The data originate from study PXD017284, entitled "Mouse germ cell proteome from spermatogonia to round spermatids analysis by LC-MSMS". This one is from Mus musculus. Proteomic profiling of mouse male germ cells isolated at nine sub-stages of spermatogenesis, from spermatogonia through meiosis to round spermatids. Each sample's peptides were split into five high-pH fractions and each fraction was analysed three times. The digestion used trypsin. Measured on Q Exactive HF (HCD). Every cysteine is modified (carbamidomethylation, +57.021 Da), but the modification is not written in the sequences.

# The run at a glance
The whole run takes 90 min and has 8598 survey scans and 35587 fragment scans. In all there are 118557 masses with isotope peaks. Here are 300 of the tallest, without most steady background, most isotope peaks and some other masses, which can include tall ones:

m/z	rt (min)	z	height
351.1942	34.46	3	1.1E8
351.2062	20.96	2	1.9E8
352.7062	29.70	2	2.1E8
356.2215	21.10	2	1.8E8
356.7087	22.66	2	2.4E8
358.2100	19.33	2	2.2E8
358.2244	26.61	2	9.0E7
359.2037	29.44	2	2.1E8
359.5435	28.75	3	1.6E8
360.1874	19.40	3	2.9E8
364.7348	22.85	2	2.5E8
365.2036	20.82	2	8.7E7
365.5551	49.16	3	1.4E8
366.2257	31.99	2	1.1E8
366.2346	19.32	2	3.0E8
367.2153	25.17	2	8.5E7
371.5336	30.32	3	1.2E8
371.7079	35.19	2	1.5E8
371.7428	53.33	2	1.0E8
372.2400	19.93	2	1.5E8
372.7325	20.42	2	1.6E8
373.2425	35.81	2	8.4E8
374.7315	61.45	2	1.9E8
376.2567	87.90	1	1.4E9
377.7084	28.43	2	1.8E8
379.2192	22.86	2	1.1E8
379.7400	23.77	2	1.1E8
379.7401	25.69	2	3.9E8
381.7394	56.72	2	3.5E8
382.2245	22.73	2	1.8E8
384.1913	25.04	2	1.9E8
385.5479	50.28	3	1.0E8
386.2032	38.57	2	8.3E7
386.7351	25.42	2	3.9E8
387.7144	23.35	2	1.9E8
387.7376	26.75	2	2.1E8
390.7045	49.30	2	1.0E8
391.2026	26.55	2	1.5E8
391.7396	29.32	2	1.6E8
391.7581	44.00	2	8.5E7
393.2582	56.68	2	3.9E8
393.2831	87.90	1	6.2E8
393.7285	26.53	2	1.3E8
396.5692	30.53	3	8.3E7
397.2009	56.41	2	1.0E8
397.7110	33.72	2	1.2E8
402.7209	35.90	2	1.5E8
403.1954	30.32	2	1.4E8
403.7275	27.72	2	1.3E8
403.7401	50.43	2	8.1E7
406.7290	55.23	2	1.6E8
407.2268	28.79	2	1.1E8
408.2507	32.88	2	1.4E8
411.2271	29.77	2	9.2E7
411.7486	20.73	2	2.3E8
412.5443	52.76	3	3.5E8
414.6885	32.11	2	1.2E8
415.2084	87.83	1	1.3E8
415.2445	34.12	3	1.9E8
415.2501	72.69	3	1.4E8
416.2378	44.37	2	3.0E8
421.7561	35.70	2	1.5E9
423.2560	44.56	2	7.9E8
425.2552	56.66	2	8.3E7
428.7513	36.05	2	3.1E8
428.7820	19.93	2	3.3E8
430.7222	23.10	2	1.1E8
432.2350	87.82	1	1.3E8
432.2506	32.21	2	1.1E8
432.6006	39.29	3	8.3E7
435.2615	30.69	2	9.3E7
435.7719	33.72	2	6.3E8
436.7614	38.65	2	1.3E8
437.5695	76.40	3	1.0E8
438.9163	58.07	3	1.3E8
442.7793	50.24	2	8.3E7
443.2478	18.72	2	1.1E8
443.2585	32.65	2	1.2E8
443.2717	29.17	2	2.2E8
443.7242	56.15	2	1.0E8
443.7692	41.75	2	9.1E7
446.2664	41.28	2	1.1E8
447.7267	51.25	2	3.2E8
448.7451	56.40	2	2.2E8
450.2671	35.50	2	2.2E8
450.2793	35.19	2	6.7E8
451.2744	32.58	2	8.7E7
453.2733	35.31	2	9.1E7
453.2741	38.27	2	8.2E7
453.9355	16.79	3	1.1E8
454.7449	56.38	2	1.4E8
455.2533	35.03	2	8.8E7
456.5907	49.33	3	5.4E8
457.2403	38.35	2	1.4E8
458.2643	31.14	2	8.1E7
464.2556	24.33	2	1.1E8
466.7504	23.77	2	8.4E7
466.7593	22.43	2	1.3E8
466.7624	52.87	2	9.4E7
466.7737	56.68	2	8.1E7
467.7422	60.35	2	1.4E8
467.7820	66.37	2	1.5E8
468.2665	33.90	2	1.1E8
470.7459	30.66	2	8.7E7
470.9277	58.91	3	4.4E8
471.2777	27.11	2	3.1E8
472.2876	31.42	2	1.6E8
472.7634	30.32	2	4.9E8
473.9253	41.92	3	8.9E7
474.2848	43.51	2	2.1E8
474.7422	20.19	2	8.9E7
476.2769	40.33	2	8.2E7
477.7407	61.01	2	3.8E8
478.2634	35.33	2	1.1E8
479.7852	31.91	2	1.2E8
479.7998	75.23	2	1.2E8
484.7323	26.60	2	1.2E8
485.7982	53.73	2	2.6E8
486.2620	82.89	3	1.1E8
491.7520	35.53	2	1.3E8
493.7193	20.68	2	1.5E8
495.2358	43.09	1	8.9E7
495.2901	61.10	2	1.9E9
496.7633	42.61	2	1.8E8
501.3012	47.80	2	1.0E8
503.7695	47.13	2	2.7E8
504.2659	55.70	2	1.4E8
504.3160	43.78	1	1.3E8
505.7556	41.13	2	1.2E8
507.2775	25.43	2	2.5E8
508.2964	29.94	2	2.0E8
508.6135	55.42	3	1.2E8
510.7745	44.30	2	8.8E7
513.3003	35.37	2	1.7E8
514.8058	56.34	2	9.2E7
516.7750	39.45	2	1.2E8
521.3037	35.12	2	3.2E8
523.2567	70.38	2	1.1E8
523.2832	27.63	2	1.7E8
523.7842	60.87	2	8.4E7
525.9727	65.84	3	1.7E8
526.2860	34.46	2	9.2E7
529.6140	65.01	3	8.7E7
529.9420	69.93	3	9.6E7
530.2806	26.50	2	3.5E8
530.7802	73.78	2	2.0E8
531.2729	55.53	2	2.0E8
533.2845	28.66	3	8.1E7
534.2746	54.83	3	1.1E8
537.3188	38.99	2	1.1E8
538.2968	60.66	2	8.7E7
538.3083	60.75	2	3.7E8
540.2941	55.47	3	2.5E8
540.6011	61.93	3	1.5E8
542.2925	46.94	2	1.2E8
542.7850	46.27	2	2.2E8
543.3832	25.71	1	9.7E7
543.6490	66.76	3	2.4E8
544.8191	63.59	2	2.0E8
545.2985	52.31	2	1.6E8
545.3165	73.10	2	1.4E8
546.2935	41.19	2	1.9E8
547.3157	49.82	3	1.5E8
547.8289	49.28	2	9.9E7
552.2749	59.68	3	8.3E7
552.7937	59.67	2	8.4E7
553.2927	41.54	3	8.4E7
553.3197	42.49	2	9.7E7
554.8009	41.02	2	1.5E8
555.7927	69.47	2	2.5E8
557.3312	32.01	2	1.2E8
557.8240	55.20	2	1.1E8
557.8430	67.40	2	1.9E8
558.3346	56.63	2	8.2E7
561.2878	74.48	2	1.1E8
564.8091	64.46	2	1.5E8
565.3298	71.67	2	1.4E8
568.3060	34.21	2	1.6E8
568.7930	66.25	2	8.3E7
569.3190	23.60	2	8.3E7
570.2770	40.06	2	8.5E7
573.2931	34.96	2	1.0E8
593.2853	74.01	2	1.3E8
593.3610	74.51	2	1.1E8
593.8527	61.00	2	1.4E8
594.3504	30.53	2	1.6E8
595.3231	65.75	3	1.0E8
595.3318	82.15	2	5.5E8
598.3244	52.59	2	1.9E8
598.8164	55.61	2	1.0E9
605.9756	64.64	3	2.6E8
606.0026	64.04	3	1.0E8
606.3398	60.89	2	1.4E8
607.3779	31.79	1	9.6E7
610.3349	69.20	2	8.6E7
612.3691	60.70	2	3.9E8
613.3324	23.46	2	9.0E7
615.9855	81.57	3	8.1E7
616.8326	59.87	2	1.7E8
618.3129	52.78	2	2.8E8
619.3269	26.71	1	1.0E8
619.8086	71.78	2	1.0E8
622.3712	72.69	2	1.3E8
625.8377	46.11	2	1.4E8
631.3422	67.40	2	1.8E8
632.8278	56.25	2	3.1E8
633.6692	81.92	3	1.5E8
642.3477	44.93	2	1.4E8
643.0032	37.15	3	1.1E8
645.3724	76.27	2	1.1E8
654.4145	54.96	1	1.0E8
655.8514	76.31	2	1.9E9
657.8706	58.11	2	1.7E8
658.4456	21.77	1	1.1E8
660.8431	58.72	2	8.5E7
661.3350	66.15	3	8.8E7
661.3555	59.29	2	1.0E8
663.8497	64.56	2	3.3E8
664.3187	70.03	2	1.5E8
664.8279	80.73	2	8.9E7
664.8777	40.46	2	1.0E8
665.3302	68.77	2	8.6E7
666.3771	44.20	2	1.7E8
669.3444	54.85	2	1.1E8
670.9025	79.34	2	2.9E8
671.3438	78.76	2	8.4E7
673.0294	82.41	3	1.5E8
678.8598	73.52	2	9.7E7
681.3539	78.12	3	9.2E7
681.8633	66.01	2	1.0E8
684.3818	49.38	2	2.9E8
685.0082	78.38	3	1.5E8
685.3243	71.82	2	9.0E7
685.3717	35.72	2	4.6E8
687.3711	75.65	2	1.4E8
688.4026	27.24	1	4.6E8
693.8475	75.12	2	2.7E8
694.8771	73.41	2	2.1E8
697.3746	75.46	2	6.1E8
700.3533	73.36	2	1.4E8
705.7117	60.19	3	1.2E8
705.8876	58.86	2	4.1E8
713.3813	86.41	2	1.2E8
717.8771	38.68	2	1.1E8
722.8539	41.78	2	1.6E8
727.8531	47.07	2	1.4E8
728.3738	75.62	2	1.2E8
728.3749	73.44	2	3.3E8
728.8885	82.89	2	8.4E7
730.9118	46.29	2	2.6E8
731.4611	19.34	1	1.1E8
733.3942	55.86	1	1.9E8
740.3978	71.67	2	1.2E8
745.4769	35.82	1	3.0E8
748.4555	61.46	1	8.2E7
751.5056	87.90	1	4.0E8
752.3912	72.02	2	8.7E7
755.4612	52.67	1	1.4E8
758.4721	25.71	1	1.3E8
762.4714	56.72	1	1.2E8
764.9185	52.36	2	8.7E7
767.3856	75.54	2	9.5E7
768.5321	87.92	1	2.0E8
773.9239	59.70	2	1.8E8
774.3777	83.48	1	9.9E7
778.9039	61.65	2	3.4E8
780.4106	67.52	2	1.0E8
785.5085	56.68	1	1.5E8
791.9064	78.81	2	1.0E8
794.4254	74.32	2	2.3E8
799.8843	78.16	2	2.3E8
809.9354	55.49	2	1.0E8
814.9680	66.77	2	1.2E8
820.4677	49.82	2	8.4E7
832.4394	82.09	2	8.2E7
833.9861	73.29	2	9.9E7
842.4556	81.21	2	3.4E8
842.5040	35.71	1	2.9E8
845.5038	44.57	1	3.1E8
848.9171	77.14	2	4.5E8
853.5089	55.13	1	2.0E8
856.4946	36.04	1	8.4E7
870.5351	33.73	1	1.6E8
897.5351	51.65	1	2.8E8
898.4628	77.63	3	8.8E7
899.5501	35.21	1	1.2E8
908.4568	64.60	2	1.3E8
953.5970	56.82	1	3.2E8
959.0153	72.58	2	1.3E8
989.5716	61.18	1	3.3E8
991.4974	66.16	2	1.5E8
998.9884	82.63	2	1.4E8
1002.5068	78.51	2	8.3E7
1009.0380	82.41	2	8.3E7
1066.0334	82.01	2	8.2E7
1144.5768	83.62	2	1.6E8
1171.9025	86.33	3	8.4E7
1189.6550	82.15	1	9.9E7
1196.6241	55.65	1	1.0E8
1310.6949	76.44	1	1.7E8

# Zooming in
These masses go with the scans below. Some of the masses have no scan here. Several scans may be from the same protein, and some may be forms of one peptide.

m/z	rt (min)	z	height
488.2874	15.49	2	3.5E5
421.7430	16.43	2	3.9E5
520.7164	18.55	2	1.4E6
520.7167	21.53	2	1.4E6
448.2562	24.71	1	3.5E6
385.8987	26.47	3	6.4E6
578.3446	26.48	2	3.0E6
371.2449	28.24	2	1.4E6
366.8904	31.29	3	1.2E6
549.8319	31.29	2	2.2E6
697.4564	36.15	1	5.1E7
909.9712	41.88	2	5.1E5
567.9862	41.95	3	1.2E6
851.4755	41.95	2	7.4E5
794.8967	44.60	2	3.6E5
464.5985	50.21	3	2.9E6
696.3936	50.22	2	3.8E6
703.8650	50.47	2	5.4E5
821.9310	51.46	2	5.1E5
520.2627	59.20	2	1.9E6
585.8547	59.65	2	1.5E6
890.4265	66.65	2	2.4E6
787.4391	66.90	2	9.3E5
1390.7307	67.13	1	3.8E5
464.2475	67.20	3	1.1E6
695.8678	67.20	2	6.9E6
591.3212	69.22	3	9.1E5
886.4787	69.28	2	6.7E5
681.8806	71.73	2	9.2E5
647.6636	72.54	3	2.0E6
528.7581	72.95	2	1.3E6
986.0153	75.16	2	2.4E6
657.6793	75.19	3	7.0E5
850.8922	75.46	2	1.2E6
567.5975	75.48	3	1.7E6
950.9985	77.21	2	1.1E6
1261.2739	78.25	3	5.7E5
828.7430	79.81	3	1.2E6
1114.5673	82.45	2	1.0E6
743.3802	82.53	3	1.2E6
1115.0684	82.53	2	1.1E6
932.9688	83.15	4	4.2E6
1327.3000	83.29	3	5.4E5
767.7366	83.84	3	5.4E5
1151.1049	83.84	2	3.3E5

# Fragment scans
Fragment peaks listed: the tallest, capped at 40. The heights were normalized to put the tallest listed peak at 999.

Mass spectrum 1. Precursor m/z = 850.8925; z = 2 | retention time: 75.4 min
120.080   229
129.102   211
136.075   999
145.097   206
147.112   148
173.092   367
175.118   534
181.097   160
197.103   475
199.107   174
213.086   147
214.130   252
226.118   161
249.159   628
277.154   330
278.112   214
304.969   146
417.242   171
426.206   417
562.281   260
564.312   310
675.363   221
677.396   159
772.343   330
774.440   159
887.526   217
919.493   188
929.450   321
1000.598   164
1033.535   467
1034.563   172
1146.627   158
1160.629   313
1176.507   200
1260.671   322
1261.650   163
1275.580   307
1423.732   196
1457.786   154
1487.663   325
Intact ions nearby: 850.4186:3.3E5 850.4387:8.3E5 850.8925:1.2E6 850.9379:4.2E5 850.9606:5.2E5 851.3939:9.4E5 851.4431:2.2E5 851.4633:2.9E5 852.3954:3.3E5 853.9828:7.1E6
Putative IDs:
* GRPDVAAFDFTSMMR	very likely
Source protein: [F-actin]-monooxygenase MICAL1 (Mical1, Q8VDP3)
Interpreted peaks: 120.080 is imm(F); 175.118 is y1; 197.103 is b2-NH3; 214.130 is b2; 426.206 is b4; 772.343 is y6; 929.450 is b9; 1176.507 is y10; 1275.580 is y11; 1487.663 is y13
Looks chimeric with: TAAPTVCLLVLSQAEK, 2+, precursor 850.96. Ions: 147.112 is y1; 173.092 is b2; 562.281 is y5; 675.363 is y6; 1000.598 is y9; 1160.629 is y10

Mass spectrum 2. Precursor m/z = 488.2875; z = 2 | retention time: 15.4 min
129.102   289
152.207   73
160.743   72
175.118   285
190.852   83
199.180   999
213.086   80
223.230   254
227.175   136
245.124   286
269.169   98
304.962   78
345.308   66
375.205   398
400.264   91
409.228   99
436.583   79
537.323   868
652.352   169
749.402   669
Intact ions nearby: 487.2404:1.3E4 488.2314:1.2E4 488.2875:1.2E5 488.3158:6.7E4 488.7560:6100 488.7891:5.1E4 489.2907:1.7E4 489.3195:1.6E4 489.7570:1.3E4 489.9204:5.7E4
Putative IDs:
* LIPDHRPK	near certain
Source protein: tRNA-queuosine alpha-mannosyltransferase (Gtdc1, Q8BW56)
Interpreted peaks: 129.102 is y1-H2O; 199.180 is a2; 213.086 is int. PD; 227.175 is b2; 269.169 is y4^2+; 375.205 is y6^2+; 400.264 is y3; 537.323 is y4; 652.352 is y5; 749.402 is y6

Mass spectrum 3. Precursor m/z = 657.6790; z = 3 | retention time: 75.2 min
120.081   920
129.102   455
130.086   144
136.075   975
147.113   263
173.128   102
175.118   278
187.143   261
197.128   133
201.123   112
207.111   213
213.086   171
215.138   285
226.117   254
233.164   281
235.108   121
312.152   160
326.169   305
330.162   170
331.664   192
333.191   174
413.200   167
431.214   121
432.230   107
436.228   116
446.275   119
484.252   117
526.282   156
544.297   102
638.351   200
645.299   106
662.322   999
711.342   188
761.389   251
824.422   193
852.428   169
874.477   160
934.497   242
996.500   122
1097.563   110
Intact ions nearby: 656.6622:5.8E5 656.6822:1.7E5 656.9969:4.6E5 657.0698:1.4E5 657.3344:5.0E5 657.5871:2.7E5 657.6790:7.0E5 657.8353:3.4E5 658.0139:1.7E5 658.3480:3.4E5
Putative IDs:
* TPGLAPTPQAYLVPENFR	very likely
Source protein: E3 ubiquitin-protein ligase ZNF598 (Znf598, Q80YR4)
Interpreted peaks: 120.081 is imm(F); 136.075 is imm(Y); 175.118 is y1; 197.128 is int. VP; 207.111 is int. AY-CO; 226.117 is int. PQ; 235.108 is int. AY; 326.169 is int. VPE; 331.664 is y5^2+; 436.228 is y3; 638.351 is b7; 645.299 is y5-NH3; 662.322 is y5; 761.389 is y6; 874.477 is y7; 934.497 is b10; 1097.563 is b11

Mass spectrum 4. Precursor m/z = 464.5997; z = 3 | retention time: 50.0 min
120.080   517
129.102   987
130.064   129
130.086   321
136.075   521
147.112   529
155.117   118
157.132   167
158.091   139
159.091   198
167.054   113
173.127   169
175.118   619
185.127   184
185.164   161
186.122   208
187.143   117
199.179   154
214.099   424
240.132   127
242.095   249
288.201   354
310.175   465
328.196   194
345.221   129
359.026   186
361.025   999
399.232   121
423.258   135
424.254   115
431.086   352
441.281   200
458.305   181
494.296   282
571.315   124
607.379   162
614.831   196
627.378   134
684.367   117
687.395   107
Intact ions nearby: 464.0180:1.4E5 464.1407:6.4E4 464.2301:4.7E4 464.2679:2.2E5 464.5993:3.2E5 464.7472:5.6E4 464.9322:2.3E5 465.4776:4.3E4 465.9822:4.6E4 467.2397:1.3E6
Putative IDs:
* KQALQDTLALYK	near certain
Source protein: Spectrin beta chain, non-erythrocytic 1 (Sptbn1, Q62261)
Interpreted peaks: 120.080 is b2-H2O^2+; 129.102 is y1-H2O; 130.086 is y1-NH3; 136.075 is imm(Y); 147.112 is y1; 240.132 is b2-NH3; 310.175 is y2; 328.196 is b3; 423.258 is y3; 424.254 is b4-NH3; 441.281 is b4; 494.296 is y4; 607.379 is y5; 614.831 is b11-NH3^2+; 684.367 is b6

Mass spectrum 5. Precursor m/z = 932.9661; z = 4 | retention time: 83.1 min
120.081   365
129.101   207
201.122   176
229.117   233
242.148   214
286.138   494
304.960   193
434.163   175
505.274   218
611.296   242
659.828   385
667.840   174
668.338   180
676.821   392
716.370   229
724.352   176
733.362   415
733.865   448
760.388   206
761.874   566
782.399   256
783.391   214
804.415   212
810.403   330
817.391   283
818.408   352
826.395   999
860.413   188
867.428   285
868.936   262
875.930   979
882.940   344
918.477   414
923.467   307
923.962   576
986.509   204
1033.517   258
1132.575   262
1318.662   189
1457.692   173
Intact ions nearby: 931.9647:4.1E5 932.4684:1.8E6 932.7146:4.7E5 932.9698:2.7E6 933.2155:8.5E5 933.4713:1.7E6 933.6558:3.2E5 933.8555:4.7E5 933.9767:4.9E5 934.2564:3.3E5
Putative IDs: unknown

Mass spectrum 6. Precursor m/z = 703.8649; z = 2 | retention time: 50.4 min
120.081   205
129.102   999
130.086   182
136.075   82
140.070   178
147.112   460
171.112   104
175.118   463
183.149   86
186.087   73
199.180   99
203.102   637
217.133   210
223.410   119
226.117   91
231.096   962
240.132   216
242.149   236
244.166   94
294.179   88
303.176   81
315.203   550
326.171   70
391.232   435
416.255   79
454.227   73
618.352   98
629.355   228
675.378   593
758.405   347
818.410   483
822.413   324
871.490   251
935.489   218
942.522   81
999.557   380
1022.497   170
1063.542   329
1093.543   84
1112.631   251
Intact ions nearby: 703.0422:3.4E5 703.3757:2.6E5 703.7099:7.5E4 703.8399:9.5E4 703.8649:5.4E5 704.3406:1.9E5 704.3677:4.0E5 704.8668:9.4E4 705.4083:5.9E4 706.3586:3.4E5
Putative IDs:
* TELGALM[Oxidation]GTTLQR	near certain
Source protein: Ubiquitin carboxyl-terminal hydrolase 4 (Usp4, P35123)
Interpreted peaks: 175.118 is y1; 203.102 is a2; 231.096 is b2; 242.149 is int. LGA; 303.176 is y2; 326.171 is b3-H2O; 416.255 is y3; 454.227 is b5-H2O; 618.352 is y5; 675.378 is y6; 822.413 is y7; 871.490 is y8-CH4SO; 935.489 is y8; 999.557 is y10-CH4SO; 1063.542 is y10; 1112.631 is y11-CH4SO

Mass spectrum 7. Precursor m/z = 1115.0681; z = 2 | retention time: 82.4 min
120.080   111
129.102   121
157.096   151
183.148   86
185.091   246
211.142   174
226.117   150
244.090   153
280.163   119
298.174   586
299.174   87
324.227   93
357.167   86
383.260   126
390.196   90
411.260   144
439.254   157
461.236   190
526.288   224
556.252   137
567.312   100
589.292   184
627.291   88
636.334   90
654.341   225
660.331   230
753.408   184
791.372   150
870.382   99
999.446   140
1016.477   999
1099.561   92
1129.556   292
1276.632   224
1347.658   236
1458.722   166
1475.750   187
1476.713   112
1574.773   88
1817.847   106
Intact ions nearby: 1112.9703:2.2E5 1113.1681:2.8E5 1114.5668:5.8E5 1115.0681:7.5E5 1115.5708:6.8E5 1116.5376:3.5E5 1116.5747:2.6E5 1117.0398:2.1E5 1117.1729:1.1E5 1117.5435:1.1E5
Putative IDs:
* SPLLDQVQAFLPQMAQANEK with an M+1 precursor	near certain
Source protein: NOP protein chaperone 1 (Nopchap1, Q9CX66)
Interpreted peaks: 120.080 is imm(F); 129.102 is y1-H2O; 157.096 is a2; 183.148 is int. PL-CO; 185.091 is b2; 211.142 is int. PL; 226.117 is int. PQ; 244.090 is int. DQ; 280.163 is b3-H2O; 298.174 is b3; 324.227 is int. PLL; 383.260 is a4; 390.196 is y3; 411.260 is b4; 439.254 is int. PLLD; 461.236 is y4; 526.288 is b5; 556.252 is int. PQMAQ; 567.312 is int. PLLDQ; 589.292 is y5; 627.291 is int. PQMAQA; 636.334 is b6-H2O; 654.341 is b6; 660.331 is y6; 753.408 is b7; 791.372 is y7; 999.446 is y9-NH3; 1016.477 is y9; 1099.561 is b10; 1129.556 is y10; 1276.632 is y11; 1347.658 is y12; 1458.722 is y13-NH3; 1475.750 is y13; 1574.773 is y14

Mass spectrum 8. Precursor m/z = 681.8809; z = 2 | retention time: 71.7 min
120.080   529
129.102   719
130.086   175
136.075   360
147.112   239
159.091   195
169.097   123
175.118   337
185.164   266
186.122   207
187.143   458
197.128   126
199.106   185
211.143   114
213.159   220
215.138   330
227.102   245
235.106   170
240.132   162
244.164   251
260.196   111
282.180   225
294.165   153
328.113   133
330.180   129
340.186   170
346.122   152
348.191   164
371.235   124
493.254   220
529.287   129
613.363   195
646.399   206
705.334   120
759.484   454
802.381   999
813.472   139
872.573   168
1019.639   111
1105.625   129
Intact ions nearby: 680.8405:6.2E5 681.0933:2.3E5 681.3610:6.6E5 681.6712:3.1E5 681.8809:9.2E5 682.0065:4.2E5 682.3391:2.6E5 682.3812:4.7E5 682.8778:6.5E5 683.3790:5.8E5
Putative IDs:
* KELTDFLQQLK	very likely
Source protein: E3 ubiquitin-protein ligase DZIP3 (Dzip3, Q7TPV2)
Interpreted peaks: 120.080 is imm(F); 129.102 is y1-H2O; 130.086 is y1-NH3; 147.112 is y1; 240.132 is b2-H2O; 260.196 is y2; 371.235 is b3; 1105.625 is y9

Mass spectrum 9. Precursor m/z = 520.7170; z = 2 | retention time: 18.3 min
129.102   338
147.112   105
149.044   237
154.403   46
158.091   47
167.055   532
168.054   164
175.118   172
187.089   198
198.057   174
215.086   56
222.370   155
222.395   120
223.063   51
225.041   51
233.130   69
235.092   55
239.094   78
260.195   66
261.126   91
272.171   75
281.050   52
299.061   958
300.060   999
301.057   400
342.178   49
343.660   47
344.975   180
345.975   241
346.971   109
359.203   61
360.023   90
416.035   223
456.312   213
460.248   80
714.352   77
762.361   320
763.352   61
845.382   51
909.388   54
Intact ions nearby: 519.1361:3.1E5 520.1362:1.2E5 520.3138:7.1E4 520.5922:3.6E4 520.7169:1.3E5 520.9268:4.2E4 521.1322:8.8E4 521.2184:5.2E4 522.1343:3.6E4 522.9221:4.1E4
Putative IDs:
* MM[Oxidation]GNMTSPR	likely
* M[Oxidation]MGNMTSPR	long shot
* MMGNM[Oxidation]TSPR	long shot
Source protein: Influenza virus NS1A-binding protein homolog (Ivns1abp, Q920Q8)
Interpreted peaks for the first candidate: 158.091 is y1-NH3; 175.118 is y1; 215.086 is b2-CH4SO; 272.171 is y2; 342.178 is y3-NH3; 359.203 is y3; 460.248 is y4; 762.361 is y7; 909.388 is y8

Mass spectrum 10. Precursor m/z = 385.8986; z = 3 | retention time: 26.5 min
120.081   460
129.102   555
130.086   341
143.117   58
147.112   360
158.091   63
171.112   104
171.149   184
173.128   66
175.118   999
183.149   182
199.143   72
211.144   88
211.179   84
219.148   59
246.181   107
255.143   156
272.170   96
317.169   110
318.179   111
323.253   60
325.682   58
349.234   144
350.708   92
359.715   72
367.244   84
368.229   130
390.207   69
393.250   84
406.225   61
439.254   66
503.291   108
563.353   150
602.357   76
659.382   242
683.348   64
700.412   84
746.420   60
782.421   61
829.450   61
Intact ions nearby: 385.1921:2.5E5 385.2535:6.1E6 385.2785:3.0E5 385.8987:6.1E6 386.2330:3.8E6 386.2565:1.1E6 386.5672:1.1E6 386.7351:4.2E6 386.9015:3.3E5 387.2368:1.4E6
Putative IDs:
* KVVEHGLFVK	near certain
Source protein: Ubiquitin carboxyl-terminal hydrolase 4 (Usp4, P35123)
Interpreted peaks: 120.081 is imm(F); 129.102 is y1-H2O; 130.086 is y1-NH3; 147.112 is y1; 211.144 is b2-NH3; 246.181 is y2; 317.169 is b6-NH3^2+; 318.179 is int. GLF; 325.682 is b6^2+; 350.708 is y6^2+; 393.250 is y3; 406.225 is y7-H2O^2+; 439.254 is b4-NH3; 563.353 is y5; 700.412 is y6; 746.420 is b7-NH3; 829.450 is y7
Looks chimeric with: IGVITNR, 2+, precursor 386.74. Ions: 171.112 is b2; 175.118 is y1; 390.207 is y3; 503.291 is y4; 602.357 is y5; 659.382 is y6

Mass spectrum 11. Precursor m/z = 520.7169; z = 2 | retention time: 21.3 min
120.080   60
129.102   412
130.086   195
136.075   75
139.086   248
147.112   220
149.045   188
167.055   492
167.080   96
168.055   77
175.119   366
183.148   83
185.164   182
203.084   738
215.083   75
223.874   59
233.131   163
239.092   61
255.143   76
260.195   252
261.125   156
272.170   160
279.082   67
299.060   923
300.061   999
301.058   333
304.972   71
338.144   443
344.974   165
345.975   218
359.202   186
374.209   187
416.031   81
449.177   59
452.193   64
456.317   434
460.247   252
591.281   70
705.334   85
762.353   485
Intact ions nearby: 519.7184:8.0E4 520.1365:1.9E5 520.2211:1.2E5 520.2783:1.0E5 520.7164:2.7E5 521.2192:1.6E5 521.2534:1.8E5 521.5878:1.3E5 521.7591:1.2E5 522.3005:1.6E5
Putative IDs:
* M[Oxidation]MGNMTSPR	toss-up
* MM[Oxidation]GNMTSPR	long shot
Source protein: Influenza virus NS1A-binding protein homolog (Ivns1abp, Q920Q8)
Interpreted peaks for the first candidate: 175.119 is y1; 215.083 is b2-CH4SO; 255.143 is y2-NH3; 272.170 is y2; 279.082 is b2; 359.202 is y3; 460.247 is y4; 591.281 is y5; 705.334 is y6; 762.353 is y7

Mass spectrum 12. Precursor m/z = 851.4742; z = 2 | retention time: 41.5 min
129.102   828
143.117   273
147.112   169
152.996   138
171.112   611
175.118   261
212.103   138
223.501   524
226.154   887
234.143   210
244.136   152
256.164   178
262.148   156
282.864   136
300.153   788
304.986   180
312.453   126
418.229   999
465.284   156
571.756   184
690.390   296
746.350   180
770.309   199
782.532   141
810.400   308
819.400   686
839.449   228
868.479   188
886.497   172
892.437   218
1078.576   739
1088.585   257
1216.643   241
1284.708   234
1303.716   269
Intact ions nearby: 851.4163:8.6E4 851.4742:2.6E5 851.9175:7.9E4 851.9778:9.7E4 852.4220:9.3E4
Putative IDs:
* GLEVPKPAAPQPVPSSK	near certain
Source protein: Polycomb group RING finger protein 6 (Pcgf6, Q99NA9)
Interpreted peaks: 129.102 is y1-H2O; 143.117 is a2; 147.112 is y1; 171.112 is b2; 234.143 is y2; 300.153 is b3; 418.229 is y4; 839.449 is y8; 1078.576 is y11; 1088.585 is b11; 1284.708 is b13; 1303.716 is y13

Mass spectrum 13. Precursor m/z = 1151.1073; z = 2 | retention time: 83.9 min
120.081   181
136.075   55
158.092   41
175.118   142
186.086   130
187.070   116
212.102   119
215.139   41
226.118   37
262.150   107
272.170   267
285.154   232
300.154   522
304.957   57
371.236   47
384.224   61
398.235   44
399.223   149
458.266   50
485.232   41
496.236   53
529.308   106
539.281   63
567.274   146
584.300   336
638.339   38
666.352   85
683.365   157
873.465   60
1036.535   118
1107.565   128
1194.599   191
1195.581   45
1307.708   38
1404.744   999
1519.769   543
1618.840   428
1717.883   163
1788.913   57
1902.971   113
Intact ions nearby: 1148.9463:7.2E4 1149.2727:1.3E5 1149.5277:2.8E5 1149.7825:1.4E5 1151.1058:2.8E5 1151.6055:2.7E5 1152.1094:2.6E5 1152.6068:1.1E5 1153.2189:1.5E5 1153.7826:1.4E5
Putative IDs:
* DALVNAVVDPLSAYSSAVASVPR	very likely
Source protein: SEC24 homolog B, COPII coat complex component (Sec24b, Q80ZX0)
Interpreted peaks: 136.075 is imm(Y); 158.092 is y1-NH3; 175.118 is y1; 186.086 is int. NA; 187.070 is b2; 272.170 is y2; 285.154 is int. VNA; 300.154 is b3; 371.236 is y3; 384.224 is int. VNAV; 398.235 is int. ALVN; 399.223 is b4; 458.266 is y4; 496.236 is b5-NH3; 529.308 is y5; 567.274 is b6-NH3; 584.300 is b6; 666.352 is b7-NH3; 683.365 is b7; 873.465 is y9; 1036.535 is y10; 1107.565 is y11; 1194.599 is y12; 1307.708 is y13; 1404.744 is y14; 1519.769 is y15; 1618.840 is y16; 1717.883 is y17; 1788.913 is y18; 1902.971 is y19

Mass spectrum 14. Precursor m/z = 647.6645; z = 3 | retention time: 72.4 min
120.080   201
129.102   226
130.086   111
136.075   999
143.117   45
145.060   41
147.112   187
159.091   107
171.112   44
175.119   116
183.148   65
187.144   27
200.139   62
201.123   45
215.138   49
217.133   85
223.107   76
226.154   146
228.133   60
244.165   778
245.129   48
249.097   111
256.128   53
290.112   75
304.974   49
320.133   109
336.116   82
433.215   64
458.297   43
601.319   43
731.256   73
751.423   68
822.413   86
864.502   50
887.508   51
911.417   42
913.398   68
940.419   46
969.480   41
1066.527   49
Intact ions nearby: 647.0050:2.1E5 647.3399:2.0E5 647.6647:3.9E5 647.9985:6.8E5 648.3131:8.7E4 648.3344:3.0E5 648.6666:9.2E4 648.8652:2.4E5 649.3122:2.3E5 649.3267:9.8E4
Putative IDs:
* GSYGDLGGPIITTQVTIPK + an aluminium ion in place of three protons (+23.958 Da) (site open)	toss-up
Source protein: Heterogeneous nuclear ribonucleoprotein K (Hnrnpk, P61979), if the peptide is right
Interpreted peaks: 129.102 is y1-H2O; 130.086 is y1-NH3; 136.075 is imm(Y); 143.117 is int. LG-CO; 145.060 is b2; 147.112 is y1; 171.112 is int. LG; 187.144 is int. IT-CO; 200.139 is int. QV-CO; 201.123 is int. VT; 215.138 is int. IT; 226.154 is y2-H2O; 228.133 is int. QV; 244.165 is y2; 290.112 is b3-H2O; 458.297 is y4; 731.256 is b8

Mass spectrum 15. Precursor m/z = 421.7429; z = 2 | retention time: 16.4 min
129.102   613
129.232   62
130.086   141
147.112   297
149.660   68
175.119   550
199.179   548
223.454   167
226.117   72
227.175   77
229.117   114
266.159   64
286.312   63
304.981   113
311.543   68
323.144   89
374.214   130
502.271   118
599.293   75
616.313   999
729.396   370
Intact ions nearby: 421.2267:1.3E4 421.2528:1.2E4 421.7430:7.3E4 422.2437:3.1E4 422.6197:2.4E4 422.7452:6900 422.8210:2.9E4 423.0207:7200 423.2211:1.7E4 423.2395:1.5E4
Putative IDs:
* ILNQAQR	near certain
Source protein: Signal transducer and activator of transcription (Stat2, Q3UDU1)
Interpreted peaks: 175.119 is y1; 199.179 is a2; 227.175 is b2; 374.214 is y3; 502.271 is y4; 599.293 is y5-NH3; 616.313 is y5; 729.396 is y6

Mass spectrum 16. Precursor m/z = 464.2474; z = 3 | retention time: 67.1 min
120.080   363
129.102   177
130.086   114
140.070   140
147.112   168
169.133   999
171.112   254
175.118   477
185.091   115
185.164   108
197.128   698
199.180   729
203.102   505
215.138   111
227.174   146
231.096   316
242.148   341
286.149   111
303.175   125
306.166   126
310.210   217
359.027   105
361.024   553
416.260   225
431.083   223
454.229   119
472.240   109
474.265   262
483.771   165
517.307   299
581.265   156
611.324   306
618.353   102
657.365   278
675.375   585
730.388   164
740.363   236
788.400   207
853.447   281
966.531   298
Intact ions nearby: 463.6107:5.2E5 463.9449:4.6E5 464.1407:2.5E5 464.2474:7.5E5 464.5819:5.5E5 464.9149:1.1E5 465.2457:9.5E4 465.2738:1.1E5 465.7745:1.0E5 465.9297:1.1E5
Compared with scan 6, this peptide measures about 15.99 Da lighter. Recurring here: scan 6's b2, y1, y2, y3, y5 and y6.
Putative IDs:
* TELGALMGTTLQR	near certain
Source protein: Ubiquitin carboxyl-terminal hydrolase 4 (Usp4, P35123)
Interpreted peaks: 175.118 is y1; 203.102 is a2; 231.096 is b2; 242.148 is int. LGA; 286.149 is y2-NH3; 303.175 is y2; 416.260 is y3; 454.229 is b5-H2O; 472.240 is b5; 517.307 is y4; 618.353 is y5; 657.365 is y6-H2O; 675.375 is y6; 788.400 is y7-H2O

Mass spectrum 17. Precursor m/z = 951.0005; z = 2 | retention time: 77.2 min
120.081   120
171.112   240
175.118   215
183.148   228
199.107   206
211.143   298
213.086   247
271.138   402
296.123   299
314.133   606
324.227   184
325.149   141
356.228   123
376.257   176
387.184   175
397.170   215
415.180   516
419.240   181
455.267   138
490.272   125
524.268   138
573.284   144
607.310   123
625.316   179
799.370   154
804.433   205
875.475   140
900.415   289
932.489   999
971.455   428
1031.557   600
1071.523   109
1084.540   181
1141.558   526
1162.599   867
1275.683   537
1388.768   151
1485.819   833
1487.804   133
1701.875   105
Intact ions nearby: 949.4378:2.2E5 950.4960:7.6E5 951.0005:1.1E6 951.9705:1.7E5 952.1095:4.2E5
Putative IDs:
* TPDTPIIMVGAGTGVAPFR with an M+1 precursor	near certain
Source protein: NADPH-dependent diflavin oxidoreductase 1 (Ndor1, A2AI05)
Interpreted peaks: 120.081 is imm(F); 171.112 is a2; 175.118 is y1; 183.148 is int. PI-CO; 199.107 is b2; 211.143 is int. PI; 213.086 is int. PD; 296.123 is b3-H2O; 314.133 is b3; 324.227 is int. PII; 387.184 is a4; 397.170 is b4-H2O; 415.180 is b4; 419.240 is y3; 455.267 is int. PIIM; 490.272 is y4; 524.268 is int. PDTPI; 573.284 is y12-NH3^2+; 607.310 is b6-H2O; 625.316 is b6; 804.433 is y8; 875.475 is y9; 932.489 is y10; 1031.557 is y11; 1162.599 is y12; 1275.683 is y13; 1388.768 is y14; 1485.819 is y15

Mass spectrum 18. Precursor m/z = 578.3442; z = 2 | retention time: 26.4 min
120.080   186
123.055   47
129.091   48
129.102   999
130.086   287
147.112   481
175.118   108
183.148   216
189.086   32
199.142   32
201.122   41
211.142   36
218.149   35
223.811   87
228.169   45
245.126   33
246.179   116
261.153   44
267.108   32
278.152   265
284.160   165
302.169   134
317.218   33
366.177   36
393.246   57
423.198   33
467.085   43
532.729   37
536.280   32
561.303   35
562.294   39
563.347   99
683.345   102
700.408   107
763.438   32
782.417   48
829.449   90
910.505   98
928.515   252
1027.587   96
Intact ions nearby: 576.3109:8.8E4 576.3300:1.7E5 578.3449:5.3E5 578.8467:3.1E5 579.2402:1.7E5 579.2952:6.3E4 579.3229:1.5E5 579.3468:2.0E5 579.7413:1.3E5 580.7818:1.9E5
The same neutral mass as scan 10, in a different charge state and at about the same time. Shared peaks include scan 10's y1, y2, y3, y5, y6 and y7.
Putative IDs:
* KVVEHGLFVK	near certain
Source protein: Ubiquitin carboxyl-terminal hydrolase 4 (Usp4, P35123)
Interpreted peaks: 120.080 is imm(F); 129.102 is y1-H2O; 130.086 is y1-NH3; 147.112 is y1; 199.142 is int. VV; 211.142 is b2-NH3; 228.169 is b2; 246.179 is y2; 267.108 is int. EH; 393.246 is y3; 423.198 is int. VEHG; 563.347 is y5; 700.408 is y6; 763.438 is b7; 829.449 is y7; 910.505 is b8; 928.515 is y8; 1027.587 is y9

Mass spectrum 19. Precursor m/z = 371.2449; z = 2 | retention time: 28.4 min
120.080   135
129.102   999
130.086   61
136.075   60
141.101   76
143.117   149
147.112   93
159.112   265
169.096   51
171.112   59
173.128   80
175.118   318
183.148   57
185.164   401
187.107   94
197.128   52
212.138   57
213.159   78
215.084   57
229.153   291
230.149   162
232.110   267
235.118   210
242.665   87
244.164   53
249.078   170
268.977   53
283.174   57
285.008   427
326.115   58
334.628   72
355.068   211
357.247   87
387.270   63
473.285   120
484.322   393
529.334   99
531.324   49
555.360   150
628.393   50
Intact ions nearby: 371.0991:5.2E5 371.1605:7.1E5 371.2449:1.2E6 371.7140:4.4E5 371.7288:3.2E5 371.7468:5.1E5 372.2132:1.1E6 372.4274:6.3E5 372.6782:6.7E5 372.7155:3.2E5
Putative IDs:
* GKPALVR with an M+1 precursor	toss-up
* ILASLPK	long shot
Source protein: Bromodomain-containing protein 1 (Brd1, G5E8P1), if the peptide is right
Interpreted peaks for the first candidate: 169.096 is b2-NH3; 175.118 is y1; 283.174 is b3; 387.270 is y3; 555.360 is y5

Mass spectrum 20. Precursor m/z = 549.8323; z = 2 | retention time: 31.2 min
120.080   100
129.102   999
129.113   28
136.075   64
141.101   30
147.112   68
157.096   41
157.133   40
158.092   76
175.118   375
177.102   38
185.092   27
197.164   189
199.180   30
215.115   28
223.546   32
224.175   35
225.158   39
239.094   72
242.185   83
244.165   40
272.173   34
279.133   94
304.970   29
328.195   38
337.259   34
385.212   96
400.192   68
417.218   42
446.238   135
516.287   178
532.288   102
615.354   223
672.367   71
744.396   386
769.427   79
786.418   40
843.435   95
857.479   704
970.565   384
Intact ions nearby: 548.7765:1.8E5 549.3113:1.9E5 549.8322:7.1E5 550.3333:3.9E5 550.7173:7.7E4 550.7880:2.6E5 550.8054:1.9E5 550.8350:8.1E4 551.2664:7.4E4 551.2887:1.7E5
Putative IDs:
* KLLEVVNQR	near certain
Source protein: [F-actin]-monooxygenase MICAL1 (Mical1, Q8VDP3)
Interpreted peaks: 129.113 is imm(R); 158.092 is y1-NH3; 175.118 is y1; 224.175 is b2-H2O; 225.158 is b2-NH3; 242.185 is b2; 337.259 is b3-H2O; 400.192 is y3-NH3; 417.218 is y3; 516.287 is y4; 615.354 is y5; 744.396 is y6; 857.479 is y7; 970.565 is y8

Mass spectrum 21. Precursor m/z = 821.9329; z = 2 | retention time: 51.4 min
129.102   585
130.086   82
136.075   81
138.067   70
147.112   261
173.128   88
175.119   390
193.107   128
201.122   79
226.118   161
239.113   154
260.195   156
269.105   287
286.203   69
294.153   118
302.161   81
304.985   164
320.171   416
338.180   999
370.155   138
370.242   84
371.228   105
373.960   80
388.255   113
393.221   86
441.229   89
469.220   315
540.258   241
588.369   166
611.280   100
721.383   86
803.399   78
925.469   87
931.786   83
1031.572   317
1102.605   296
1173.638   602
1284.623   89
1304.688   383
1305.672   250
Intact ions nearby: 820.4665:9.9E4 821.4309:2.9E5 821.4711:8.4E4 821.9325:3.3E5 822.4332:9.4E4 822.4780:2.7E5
Putative IDs:
* VTHMAASNLESLQLK with an M+1 precursor	near certain
Source protein: E3 ubiquitin-protein ligase DZIP3 (Dzip3, Q7TPV2)
Interpreted peaks: 129.102 is y1-H2O; 130.086 is y1-NH3; 147.112 is y1; 173.128 is a2; 201.122 is b2; 239.113 is int. TH; 260.195 is y2; 269.105 is int. HM; 320.171 is b3-H2O; 338.180 is b3; 370.155 is int. THM; 370.242 is y3-H2O; 371.228 is y3-NH3; 388.255 is y3; 441.229 is a4; 469.220 is b4; 540.258 is b5; 588.369 is y5; 721.383 is y13^2+; 1031.572 is y9; 1102.605 is y10; 1173.638 is y11; 1304.688 is y12

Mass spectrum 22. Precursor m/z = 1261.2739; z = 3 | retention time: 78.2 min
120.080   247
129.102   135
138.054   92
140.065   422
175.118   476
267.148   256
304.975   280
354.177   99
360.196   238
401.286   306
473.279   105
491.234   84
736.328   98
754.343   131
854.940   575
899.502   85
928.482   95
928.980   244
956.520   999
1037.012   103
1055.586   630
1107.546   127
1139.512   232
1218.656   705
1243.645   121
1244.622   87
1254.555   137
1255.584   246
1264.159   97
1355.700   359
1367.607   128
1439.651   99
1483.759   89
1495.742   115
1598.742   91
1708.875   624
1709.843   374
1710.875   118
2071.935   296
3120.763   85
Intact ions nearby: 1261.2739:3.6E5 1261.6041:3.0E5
Putative IDs:
* FFSDKETFHDIAQAASEFPGAQHYVGGNAALIGQR with an M+2 precursor	very likely
Source protein: ADP-dependent glucokinase (Adpgk, Q8VDL4)
Interpreted peaks: 120.080 is imm(F); 175.118 is y1; 267.148 is a2; 354.177 is a3; 360.196 is y3; 473.279 is y4; 491.234 is int. PGAQH; 736.328 is b6-H2O; 754.343 is b6; 854.940 is y17^2+; 899.502 is y9; 928.482 is y18^2+; 928.980 is y18^2+ iso1; 956.520 is y10; 1055.586 is y11; 1107.546 is y22^2+; 1139.512 is b9; 1218.656 is y12; 1254.555 is b10; 1355.700 is y13; 1367.607 is b11; 1483.759 is y14; 1708.875 is y17; 2071.935 is b18

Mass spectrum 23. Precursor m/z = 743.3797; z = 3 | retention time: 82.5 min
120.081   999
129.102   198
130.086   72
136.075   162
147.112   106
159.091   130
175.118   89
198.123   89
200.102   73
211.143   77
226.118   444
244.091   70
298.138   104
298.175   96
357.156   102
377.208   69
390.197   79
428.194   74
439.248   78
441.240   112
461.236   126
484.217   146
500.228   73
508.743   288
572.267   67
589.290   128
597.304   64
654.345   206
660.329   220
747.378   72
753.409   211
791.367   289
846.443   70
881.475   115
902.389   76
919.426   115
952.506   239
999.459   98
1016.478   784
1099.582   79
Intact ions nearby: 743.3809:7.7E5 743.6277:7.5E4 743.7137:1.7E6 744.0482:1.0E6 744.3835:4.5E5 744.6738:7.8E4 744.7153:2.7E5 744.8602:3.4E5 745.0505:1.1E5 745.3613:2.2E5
Putative IDs:
* SPLLDQVQAFLPQMAQANEK	near certain
Source protein: NOP protein chaperone 1 (Nopchap1, Q9CX66)
Interpreted peaks: 120.081 is imm(F); 129.102 is y1-H2O; 130.086 is y1-NH3; 147.112 is y1; 198.123 is int. PQ-CO; 200.102 is int. QA; 211.143 is int. PL; 226.118 is int. PQ; 244.091 is int. DQ; 298.175 is b3; 357.156 is int. PQM; 390.197 is y3; 428.194 is int. PQMA; 461.236 is y4; 500.228 is y9-NH3^2+; 508.743 is y9^2+; 572.267 is y5-NH3; 589.290 is y5; 654.345 is b6; 660.329 is y6; 753.409 is b7; 791.367 is y7; 881.475 is b8; 919.426 is y8; 952.506 is b9; 999.459 is y9-NH3; 1016.478 is y9; 1099.582 is b10

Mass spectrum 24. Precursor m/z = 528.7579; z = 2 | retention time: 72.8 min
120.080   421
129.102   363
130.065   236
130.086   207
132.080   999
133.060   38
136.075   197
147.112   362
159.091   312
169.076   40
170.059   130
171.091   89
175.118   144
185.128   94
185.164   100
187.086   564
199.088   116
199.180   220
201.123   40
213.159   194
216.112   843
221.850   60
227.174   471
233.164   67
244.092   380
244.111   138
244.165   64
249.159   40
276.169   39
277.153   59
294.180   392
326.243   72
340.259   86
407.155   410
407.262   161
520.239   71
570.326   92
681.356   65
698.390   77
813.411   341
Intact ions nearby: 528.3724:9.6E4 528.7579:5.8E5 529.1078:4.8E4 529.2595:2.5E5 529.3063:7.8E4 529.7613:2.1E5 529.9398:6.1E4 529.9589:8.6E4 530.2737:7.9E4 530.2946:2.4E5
Putative IDs:
* GWDQYLFK	near certain
Source protein: F-box/WD repeat-containing protein 11 (Fbxw11, Q5SRY7)
Interpreted peaks: 120.080 is imm(F); 129.102 is y1-H2O; 130.086 is y1-NH3; 136.075 is imm(Y); 147.112 is y1; 159.091 is imm(W); 216.112 is a2; 244.092 is int. DQ; 276.169 is y2-H2O; 277.153 is y2-NH3; 294.180 is y2; 407.155 is int. DQY; 407.262 is y3; 520.239 is int. DQYL; 570.326 is y4; 681.356 is y5-NH3; 698.390 is y5; 813.411 is y6

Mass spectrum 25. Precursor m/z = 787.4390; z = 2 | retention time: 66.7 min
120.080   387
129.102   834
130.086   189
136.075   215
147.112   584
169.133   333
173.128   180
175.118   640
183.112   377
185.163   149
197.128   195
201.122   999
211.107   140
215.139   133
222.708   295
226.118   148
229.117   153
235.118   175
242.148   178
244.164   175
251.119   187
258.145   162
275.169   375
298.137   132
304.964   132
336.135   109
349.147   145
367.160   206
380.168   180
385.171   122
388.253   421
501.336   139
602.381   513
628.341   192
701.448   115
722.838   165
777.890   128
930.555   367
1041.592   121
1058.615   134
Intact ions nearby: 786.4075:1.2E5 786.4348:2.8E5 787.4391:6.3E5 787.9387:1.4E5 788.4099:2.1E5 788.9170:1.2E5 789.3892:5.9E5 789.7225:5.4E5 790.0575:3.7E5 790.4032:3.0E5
Putative IDs:
* EVSSLQQTVTLLQK	near certain
Source protein: Progesterone immunomodulatory binding factor 1 (Pibf1, E9Q6K3)
Interpreted peaks: 129.102 is y1-H2O; 130.086 is y1-NH3; 147.112 is y1; 197.128 is int. TL-H2O; 201.122 is a2; 211.107 is b2-H2O; 215.139 is int. TL; 229.117 is b2; 242.148 is int. LQ; 258.145 is y2-NH3; 275.169 is y2; 298.137 is b3-H2O; 385.171 is b4-H2O; 388.253 is y3; 501.336 is y4; 602.381 is y5; 701.448 is y6; 930.555 is y8; 1041.592 is y9-NH3; 1058.615 is y9

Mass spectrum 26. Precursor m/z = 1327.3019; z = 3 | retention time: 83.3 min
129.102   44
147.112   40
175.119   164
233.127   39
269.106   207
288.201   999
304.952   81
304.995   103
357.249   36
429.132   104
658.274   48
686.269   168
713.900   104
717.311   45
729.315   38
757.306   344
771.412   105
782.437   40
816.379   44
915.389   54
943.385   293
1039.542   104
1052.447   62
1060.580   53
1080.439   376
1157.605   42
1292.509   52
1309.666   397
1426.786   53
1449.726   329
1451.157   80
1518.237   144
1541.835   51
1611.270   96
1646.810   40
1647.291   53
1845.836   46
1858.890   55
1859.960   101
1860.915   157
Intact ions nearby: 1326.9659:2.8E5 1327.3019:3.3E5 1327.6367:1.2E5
Putative IDs: unassigned

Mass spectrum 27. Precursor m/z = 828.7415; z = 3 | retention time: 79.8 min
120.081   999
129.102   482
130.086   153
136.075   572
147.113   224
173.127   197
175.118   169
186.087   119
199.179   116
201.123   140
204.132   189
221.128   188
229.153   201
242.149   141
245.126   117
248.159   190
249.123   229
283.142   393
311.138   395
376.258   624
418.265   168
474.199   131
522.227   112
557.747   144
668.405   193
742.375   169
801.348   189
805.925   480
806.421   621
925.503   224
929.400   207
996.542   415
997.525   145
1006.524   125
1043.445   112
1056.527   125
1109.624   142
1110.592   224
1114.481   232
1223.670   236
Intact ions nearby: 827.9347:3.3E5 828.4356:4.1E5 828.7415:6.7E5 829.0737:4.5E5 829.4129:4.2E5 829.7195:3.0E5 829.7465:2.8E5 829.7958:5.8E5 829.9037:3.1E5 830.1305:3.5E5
Putative IDs:
* SN[Deamidated]AHYNLQNAFNLAEQHLGLTK	toss-up
* SNAHYN[Deamidated]LQNAFNLAEQHLGLTK	long shot
Source protein: Spectrin beta chain, non-erythrocytic 1 (Sptbn1, Q62261)
Interpreted peaks for the first candidate: 120.081 is imm(F); 129.102 is y1-H2O; 130.086 is y1-NH3; 136.075 is imm(Y); 147.113 is y1; 186.087 is int. NA; 201.123 is y4-NH3^2+; 242.149 is int. LQ; 248.159 is y2; 418.265 is y4; 522.227 is b9^2+; 557.747 is b10^2+; 668.405 is y6; 801.348 is b7; 925.503 is y8; 929.400 is b8; 996.542 is y9; 1043.445 is b9; 1109.624 is y10; 1114.481 is b10; 1223.670 is y11

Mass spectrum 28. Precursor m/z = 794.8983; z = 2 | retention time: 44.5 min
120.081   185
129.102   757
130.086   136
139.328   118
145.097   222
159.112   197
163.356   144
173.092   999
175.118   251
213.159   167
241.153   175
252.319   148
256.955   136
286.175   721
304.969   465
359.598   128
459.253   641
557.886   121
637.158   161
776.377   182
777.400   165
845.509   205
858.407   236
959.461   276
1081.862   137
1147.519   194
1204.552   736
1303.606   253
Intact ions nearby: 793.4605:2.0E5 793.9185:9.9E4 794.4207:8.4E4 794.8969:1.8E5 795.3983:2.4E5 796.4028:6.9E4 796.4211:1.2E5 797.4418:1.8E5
Putative IDs:
* TAIVGSTTGSNYYVR	near certain
Source protein: 26S proteasome regulatory subunit 6B (Psmc4, P54775)
Interpreted peaks: 145.097 is a2; 173.092 is b2; 175.118 is y1; 213.159 is int. IV; 286.175 is b3; 858.407 is y7; 959.461 is y8; 1204.552 is y11

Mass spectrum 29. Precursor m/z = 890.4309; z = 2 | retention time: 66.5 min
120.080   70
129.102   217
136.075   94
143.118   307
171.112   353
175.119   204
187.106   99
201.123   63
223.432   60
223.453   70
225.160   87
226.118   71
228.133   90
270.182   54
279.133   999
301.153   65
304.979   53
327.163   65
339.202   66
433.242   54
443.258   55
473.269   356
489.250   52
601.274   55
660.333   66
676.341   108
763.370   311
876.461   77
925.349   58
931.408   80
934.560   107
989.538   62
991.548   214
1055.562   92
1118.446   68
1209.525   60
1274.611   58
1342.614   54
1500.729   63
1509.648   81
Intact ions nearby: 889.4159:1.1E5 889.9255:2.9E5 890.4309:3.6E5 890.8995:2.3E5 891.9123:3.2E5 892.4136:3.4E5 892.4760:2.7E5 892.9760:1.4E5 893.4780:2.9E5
Putative IDs: unassigned

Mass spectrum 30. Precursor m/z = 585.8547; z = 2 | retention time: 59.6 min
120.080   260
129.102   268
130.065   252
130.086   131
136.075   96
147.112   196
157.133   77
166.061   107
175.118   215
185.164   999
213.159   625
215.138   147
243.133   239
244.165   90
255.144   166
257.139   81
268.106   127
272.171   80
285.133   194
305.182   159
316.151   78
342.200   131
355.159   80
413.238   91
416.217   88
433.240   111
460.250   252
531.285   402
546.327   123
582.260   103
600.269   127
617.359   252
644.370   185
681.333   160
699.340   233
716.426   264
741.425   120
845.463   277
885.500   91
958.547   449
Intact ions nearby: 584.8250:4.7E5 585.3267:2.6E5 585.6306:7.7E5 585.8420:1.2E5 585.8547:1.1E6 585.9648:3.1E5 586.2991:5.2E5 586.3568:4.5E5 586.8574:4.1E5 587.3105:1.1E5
Putative IDs:
* IVLEVALQSAK	near certain
Source protein: Golgin subfamily A member 3 (Golga3, P55937)
Interpreted peaks: 129.102 is y1-H2O; 130.086 is y1-NH3; 147.112 is y1; 185.164 is a2; 213.159 is b2; 215.138 is int. LE-CO; 243.133 is int. LE; 305.182 is y3; 342.200 is int. VLE; 413.238 is int. LEVA; 416.217 is y4-NH3; 433.240 is y4; 546.327 is y5; 617.359 is y6; 716.426 is y7; 845.463 is y8; 958.547 is y9
Looks chimeric with: ESFVHVPPSMLASTPR, 3+, precursor 585.63. Ions: 175.118 is y1; 272.171 is y2; 460.250 is y4; 531.285 is y5; 644.370 is y6; 699.340 is b6

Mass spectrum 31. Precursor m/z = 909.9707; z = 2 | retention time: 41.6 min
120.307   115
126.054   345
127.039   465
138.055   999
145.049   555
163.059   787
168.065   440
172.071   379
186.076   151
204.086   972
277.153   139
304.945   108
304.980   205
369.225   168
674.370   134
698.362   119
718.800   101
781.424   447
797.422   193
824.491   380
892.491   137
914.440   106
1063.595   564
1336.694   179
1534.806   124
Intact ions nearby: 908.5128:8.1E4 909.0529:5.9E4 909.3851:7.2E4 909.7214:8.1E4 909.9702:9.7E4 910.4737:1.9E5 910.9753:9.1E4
Putative IDs:
* GNLPTPGSQAVVGGSQPPR	very likely
Source protein: E3 ubiquitin-protein ligase ZNF598 (Znf598, Q80YR4)
Interpreted peaks: 172.071 is b2; 369.225 is y3; 698.362 is y7; 797.422 is y8; 1336.694 is y14; 1534.806 is y16

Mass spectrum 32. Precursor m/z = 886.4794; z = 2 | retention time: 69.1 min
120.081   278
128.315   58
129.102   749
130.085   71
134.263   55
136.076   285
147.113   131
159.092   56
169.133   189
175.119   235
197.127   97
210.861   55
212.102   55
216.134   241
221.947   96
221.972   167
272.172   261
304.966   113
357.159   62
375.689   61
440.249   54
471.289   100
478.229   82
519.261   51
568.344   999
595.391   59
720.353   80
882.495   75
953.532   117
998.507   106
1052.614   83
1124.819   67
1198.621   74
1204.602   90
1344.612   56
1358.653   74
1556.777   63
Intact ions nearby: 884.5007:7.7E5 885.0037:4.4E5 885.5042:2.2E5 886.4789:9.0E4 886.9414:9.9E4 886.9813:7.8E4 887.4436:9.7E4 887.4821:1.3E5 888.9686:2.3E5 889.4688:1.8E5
Putative IDs:
* SKFDELVASNLPPNLK	near certain
Source protein: Large ribosomal subunit protein mL50 (Mrpl50, Q8VDT9)
Interpreted peaks: 120.081 is imm(F); 129.102 is y1-H2O; 130.085 is y1-NH3; 147.113 is y1; 212.102 is int. PN; 216.134 is b2; 471.289 is y4; 478.229 is b4; 568.344 is y5; 720.353 is b6; 882.495 is y8; 953.532 is y9; 1052.614 is y10; 1204.602 is b11
Looks chimeric with: FAPVCSICENPIIPR, 2+, precursor 886.94. Ions: 175.119 is y1; 272.172 is y2; 595.391 is y5; 998.507 is y8; 1198.621 is y10; 1358.653 is y11

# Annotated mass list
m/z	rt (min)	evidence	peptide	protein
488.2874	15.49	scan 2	LIPDHRPK	Gtdc1
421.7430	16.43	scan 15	ILNQAQR	Stat2
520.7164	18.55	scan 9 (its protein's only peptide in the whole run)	MM[Oxidation]GNMTSPR (site uncertain)	Ivns1abp (rests on one peptide)
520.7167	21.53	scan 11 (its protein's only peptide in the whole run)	M[Oxidation]MGNMTSPR (site uncertain)	Ivns1abp (rests on one peptide)
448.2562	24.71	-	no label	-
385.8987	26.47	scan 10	KVVEHGLFVK	Usp4
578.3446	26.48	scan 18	KVVEHGLFVK	Usp4
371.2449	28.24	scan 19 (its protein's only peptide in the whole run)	GKPALVR with an M+1 precursor (uncertain)	Brd1, if the peptide is right (rests on one peptide)
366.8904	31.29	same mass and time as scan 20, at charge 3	KLLEVVNQR	Mical1
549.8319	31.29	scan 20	KLLEVVNQR	Mical1
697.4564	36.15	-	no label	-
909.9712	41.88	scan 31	GNLPTPGSQAVVGGSQPPR	Znf598
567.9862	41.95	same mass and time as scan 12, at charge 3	GLEVPKPAAPQPVPSSK	Pcgf6
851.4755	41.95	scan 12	GLEVPKPAAPQPVPSSK	Pcgf6
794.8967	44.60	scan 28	TAIVGSTTGSNYYVR	Psmc4
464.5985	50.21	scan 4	KQALQDTLALYK	Sptbn1
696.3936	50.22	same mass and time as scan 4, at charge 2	KQALQDTLALYK	Sptbn1
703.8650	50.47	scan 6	TELGALM[Oxidation]GTTLQR	Usp4
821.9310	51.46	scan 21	VTHMAASNLESLQLK with an M+1 precursor	Dzip3
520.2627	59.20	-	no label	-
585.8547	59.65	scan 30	IVLEVALQSAK	Golga3
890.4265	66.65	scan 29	no label	-
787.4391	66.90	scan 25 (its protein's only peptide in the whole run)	EVSSLQQTVTLLQK	Pibf1 (rests on one peptide)
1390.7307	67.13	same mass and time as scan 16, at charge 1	TELGALMGTTLQR	Usp4
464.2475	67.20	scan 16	TELGALMGTTLQR	Usp4
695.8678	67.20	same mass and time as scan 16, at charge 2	TELGALMGTTLQR	Usp4
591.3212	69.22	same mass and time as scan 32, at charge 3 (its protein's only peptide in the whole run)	SKFDELVASNLPPNLK	Mrpl50 (rests on one peptide)
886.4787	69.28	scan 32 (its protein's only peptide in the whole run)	SKFDELVASNLPPNLK	Mrpl50 (rests on one peptide)
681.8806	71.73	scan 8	KELTDFLQQLK	Dzip3
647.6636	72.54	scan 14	GSYGDLGGPIITTQVTIPK plus an aluminium ion in place of three protons (+23.958 Da), site not determined (only a guess)	Hnrnpk, if the peptide is right
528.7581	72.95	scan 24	GWDQYLFK	Fbxw11
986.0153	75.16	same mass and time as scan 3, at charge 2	TPGLAPTPQAYLVPENFR	Znf598
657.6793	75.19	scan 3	TPGLAPTPQAYLVPENFR	Znf598
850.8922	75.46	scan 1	GRPDVAAFDFTSMMR	Mical1
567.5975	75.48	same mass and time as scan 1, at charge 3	GRPDVAAFDFTSMMR	Mical1
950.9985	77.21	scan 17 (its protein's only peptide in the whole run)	TPDTPIIMVGAGTGVAPFR with an M+1 precursor	Ndor1 (rests on one peptide)
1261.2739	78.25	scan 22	FFSDKETFHDIAQAASEFPGAQHYVGGNAALIGQR with an M+2 precursor	Adpgk
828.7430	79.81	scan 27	SN[Deamidated]AHYNLQNAFNLAEQHLGLTK (site uncertain)	Sptbn1
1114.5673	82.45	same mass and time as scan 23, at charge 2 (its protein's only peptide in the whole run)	SPLLDQVQAFLPQMAQANEK	Nopchap1 (rests on one peptide)
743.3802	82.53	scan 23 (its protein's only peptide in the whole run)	SPLLDQVQAFLPQMAQANEK	Nopchap1 (rests on one peptide)
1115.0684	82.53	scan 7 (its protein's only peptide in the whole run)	SPLLDQVQAFLPQMAQANEK with an M+1 precursor	Nopchap1 (rests on one peptide)
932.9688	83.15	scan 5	no label	-
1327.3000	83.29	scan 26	no label	-
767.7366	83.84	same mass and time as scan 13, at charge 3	DALVNAVVDPLSAYSSAVASVPR	Sec24b
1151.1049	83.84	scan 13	DALVNAVVDPLSAYSSAVASVPR	Sec24b

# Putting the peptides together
- Scans 1 and 20: 2 peptides of [F-actin]-monooxygenase MICAL1 (Mical1, Q8VDP3). These scans cover residues 357-371 and 1023-1031 of its 1048 residues.
- Scans 3 and 31: 2 peptides of E3 ubiquitin-protein ligase ZNF598 (Znf598, Q80YR4). These scans cover residues 510-528 and 741-758 of its 908 residues.
- Scans 4 and 27: 2 peptides of Spectrin beta chain, non-erythrocytic 1 (Sptbn1, Q62261). These scans cover residues 228-249 and 842-853 of its 2363 residues.
- Scans 6, 10, 16 and 18: 2 peptides of Ubiquitin carboxyl-terminal hydrolase 4 (Usp4, P35123). These scans cover residues 18-30 and 120-129 of its 962 residues.
- Scans 8 and 21: 2 peptides of E3 ubiquitin-protein ligase DZIP3 (Dzip3, Q7TPV2). These scans cover residues 894-908 and 1053-1063 of its 1204 residues.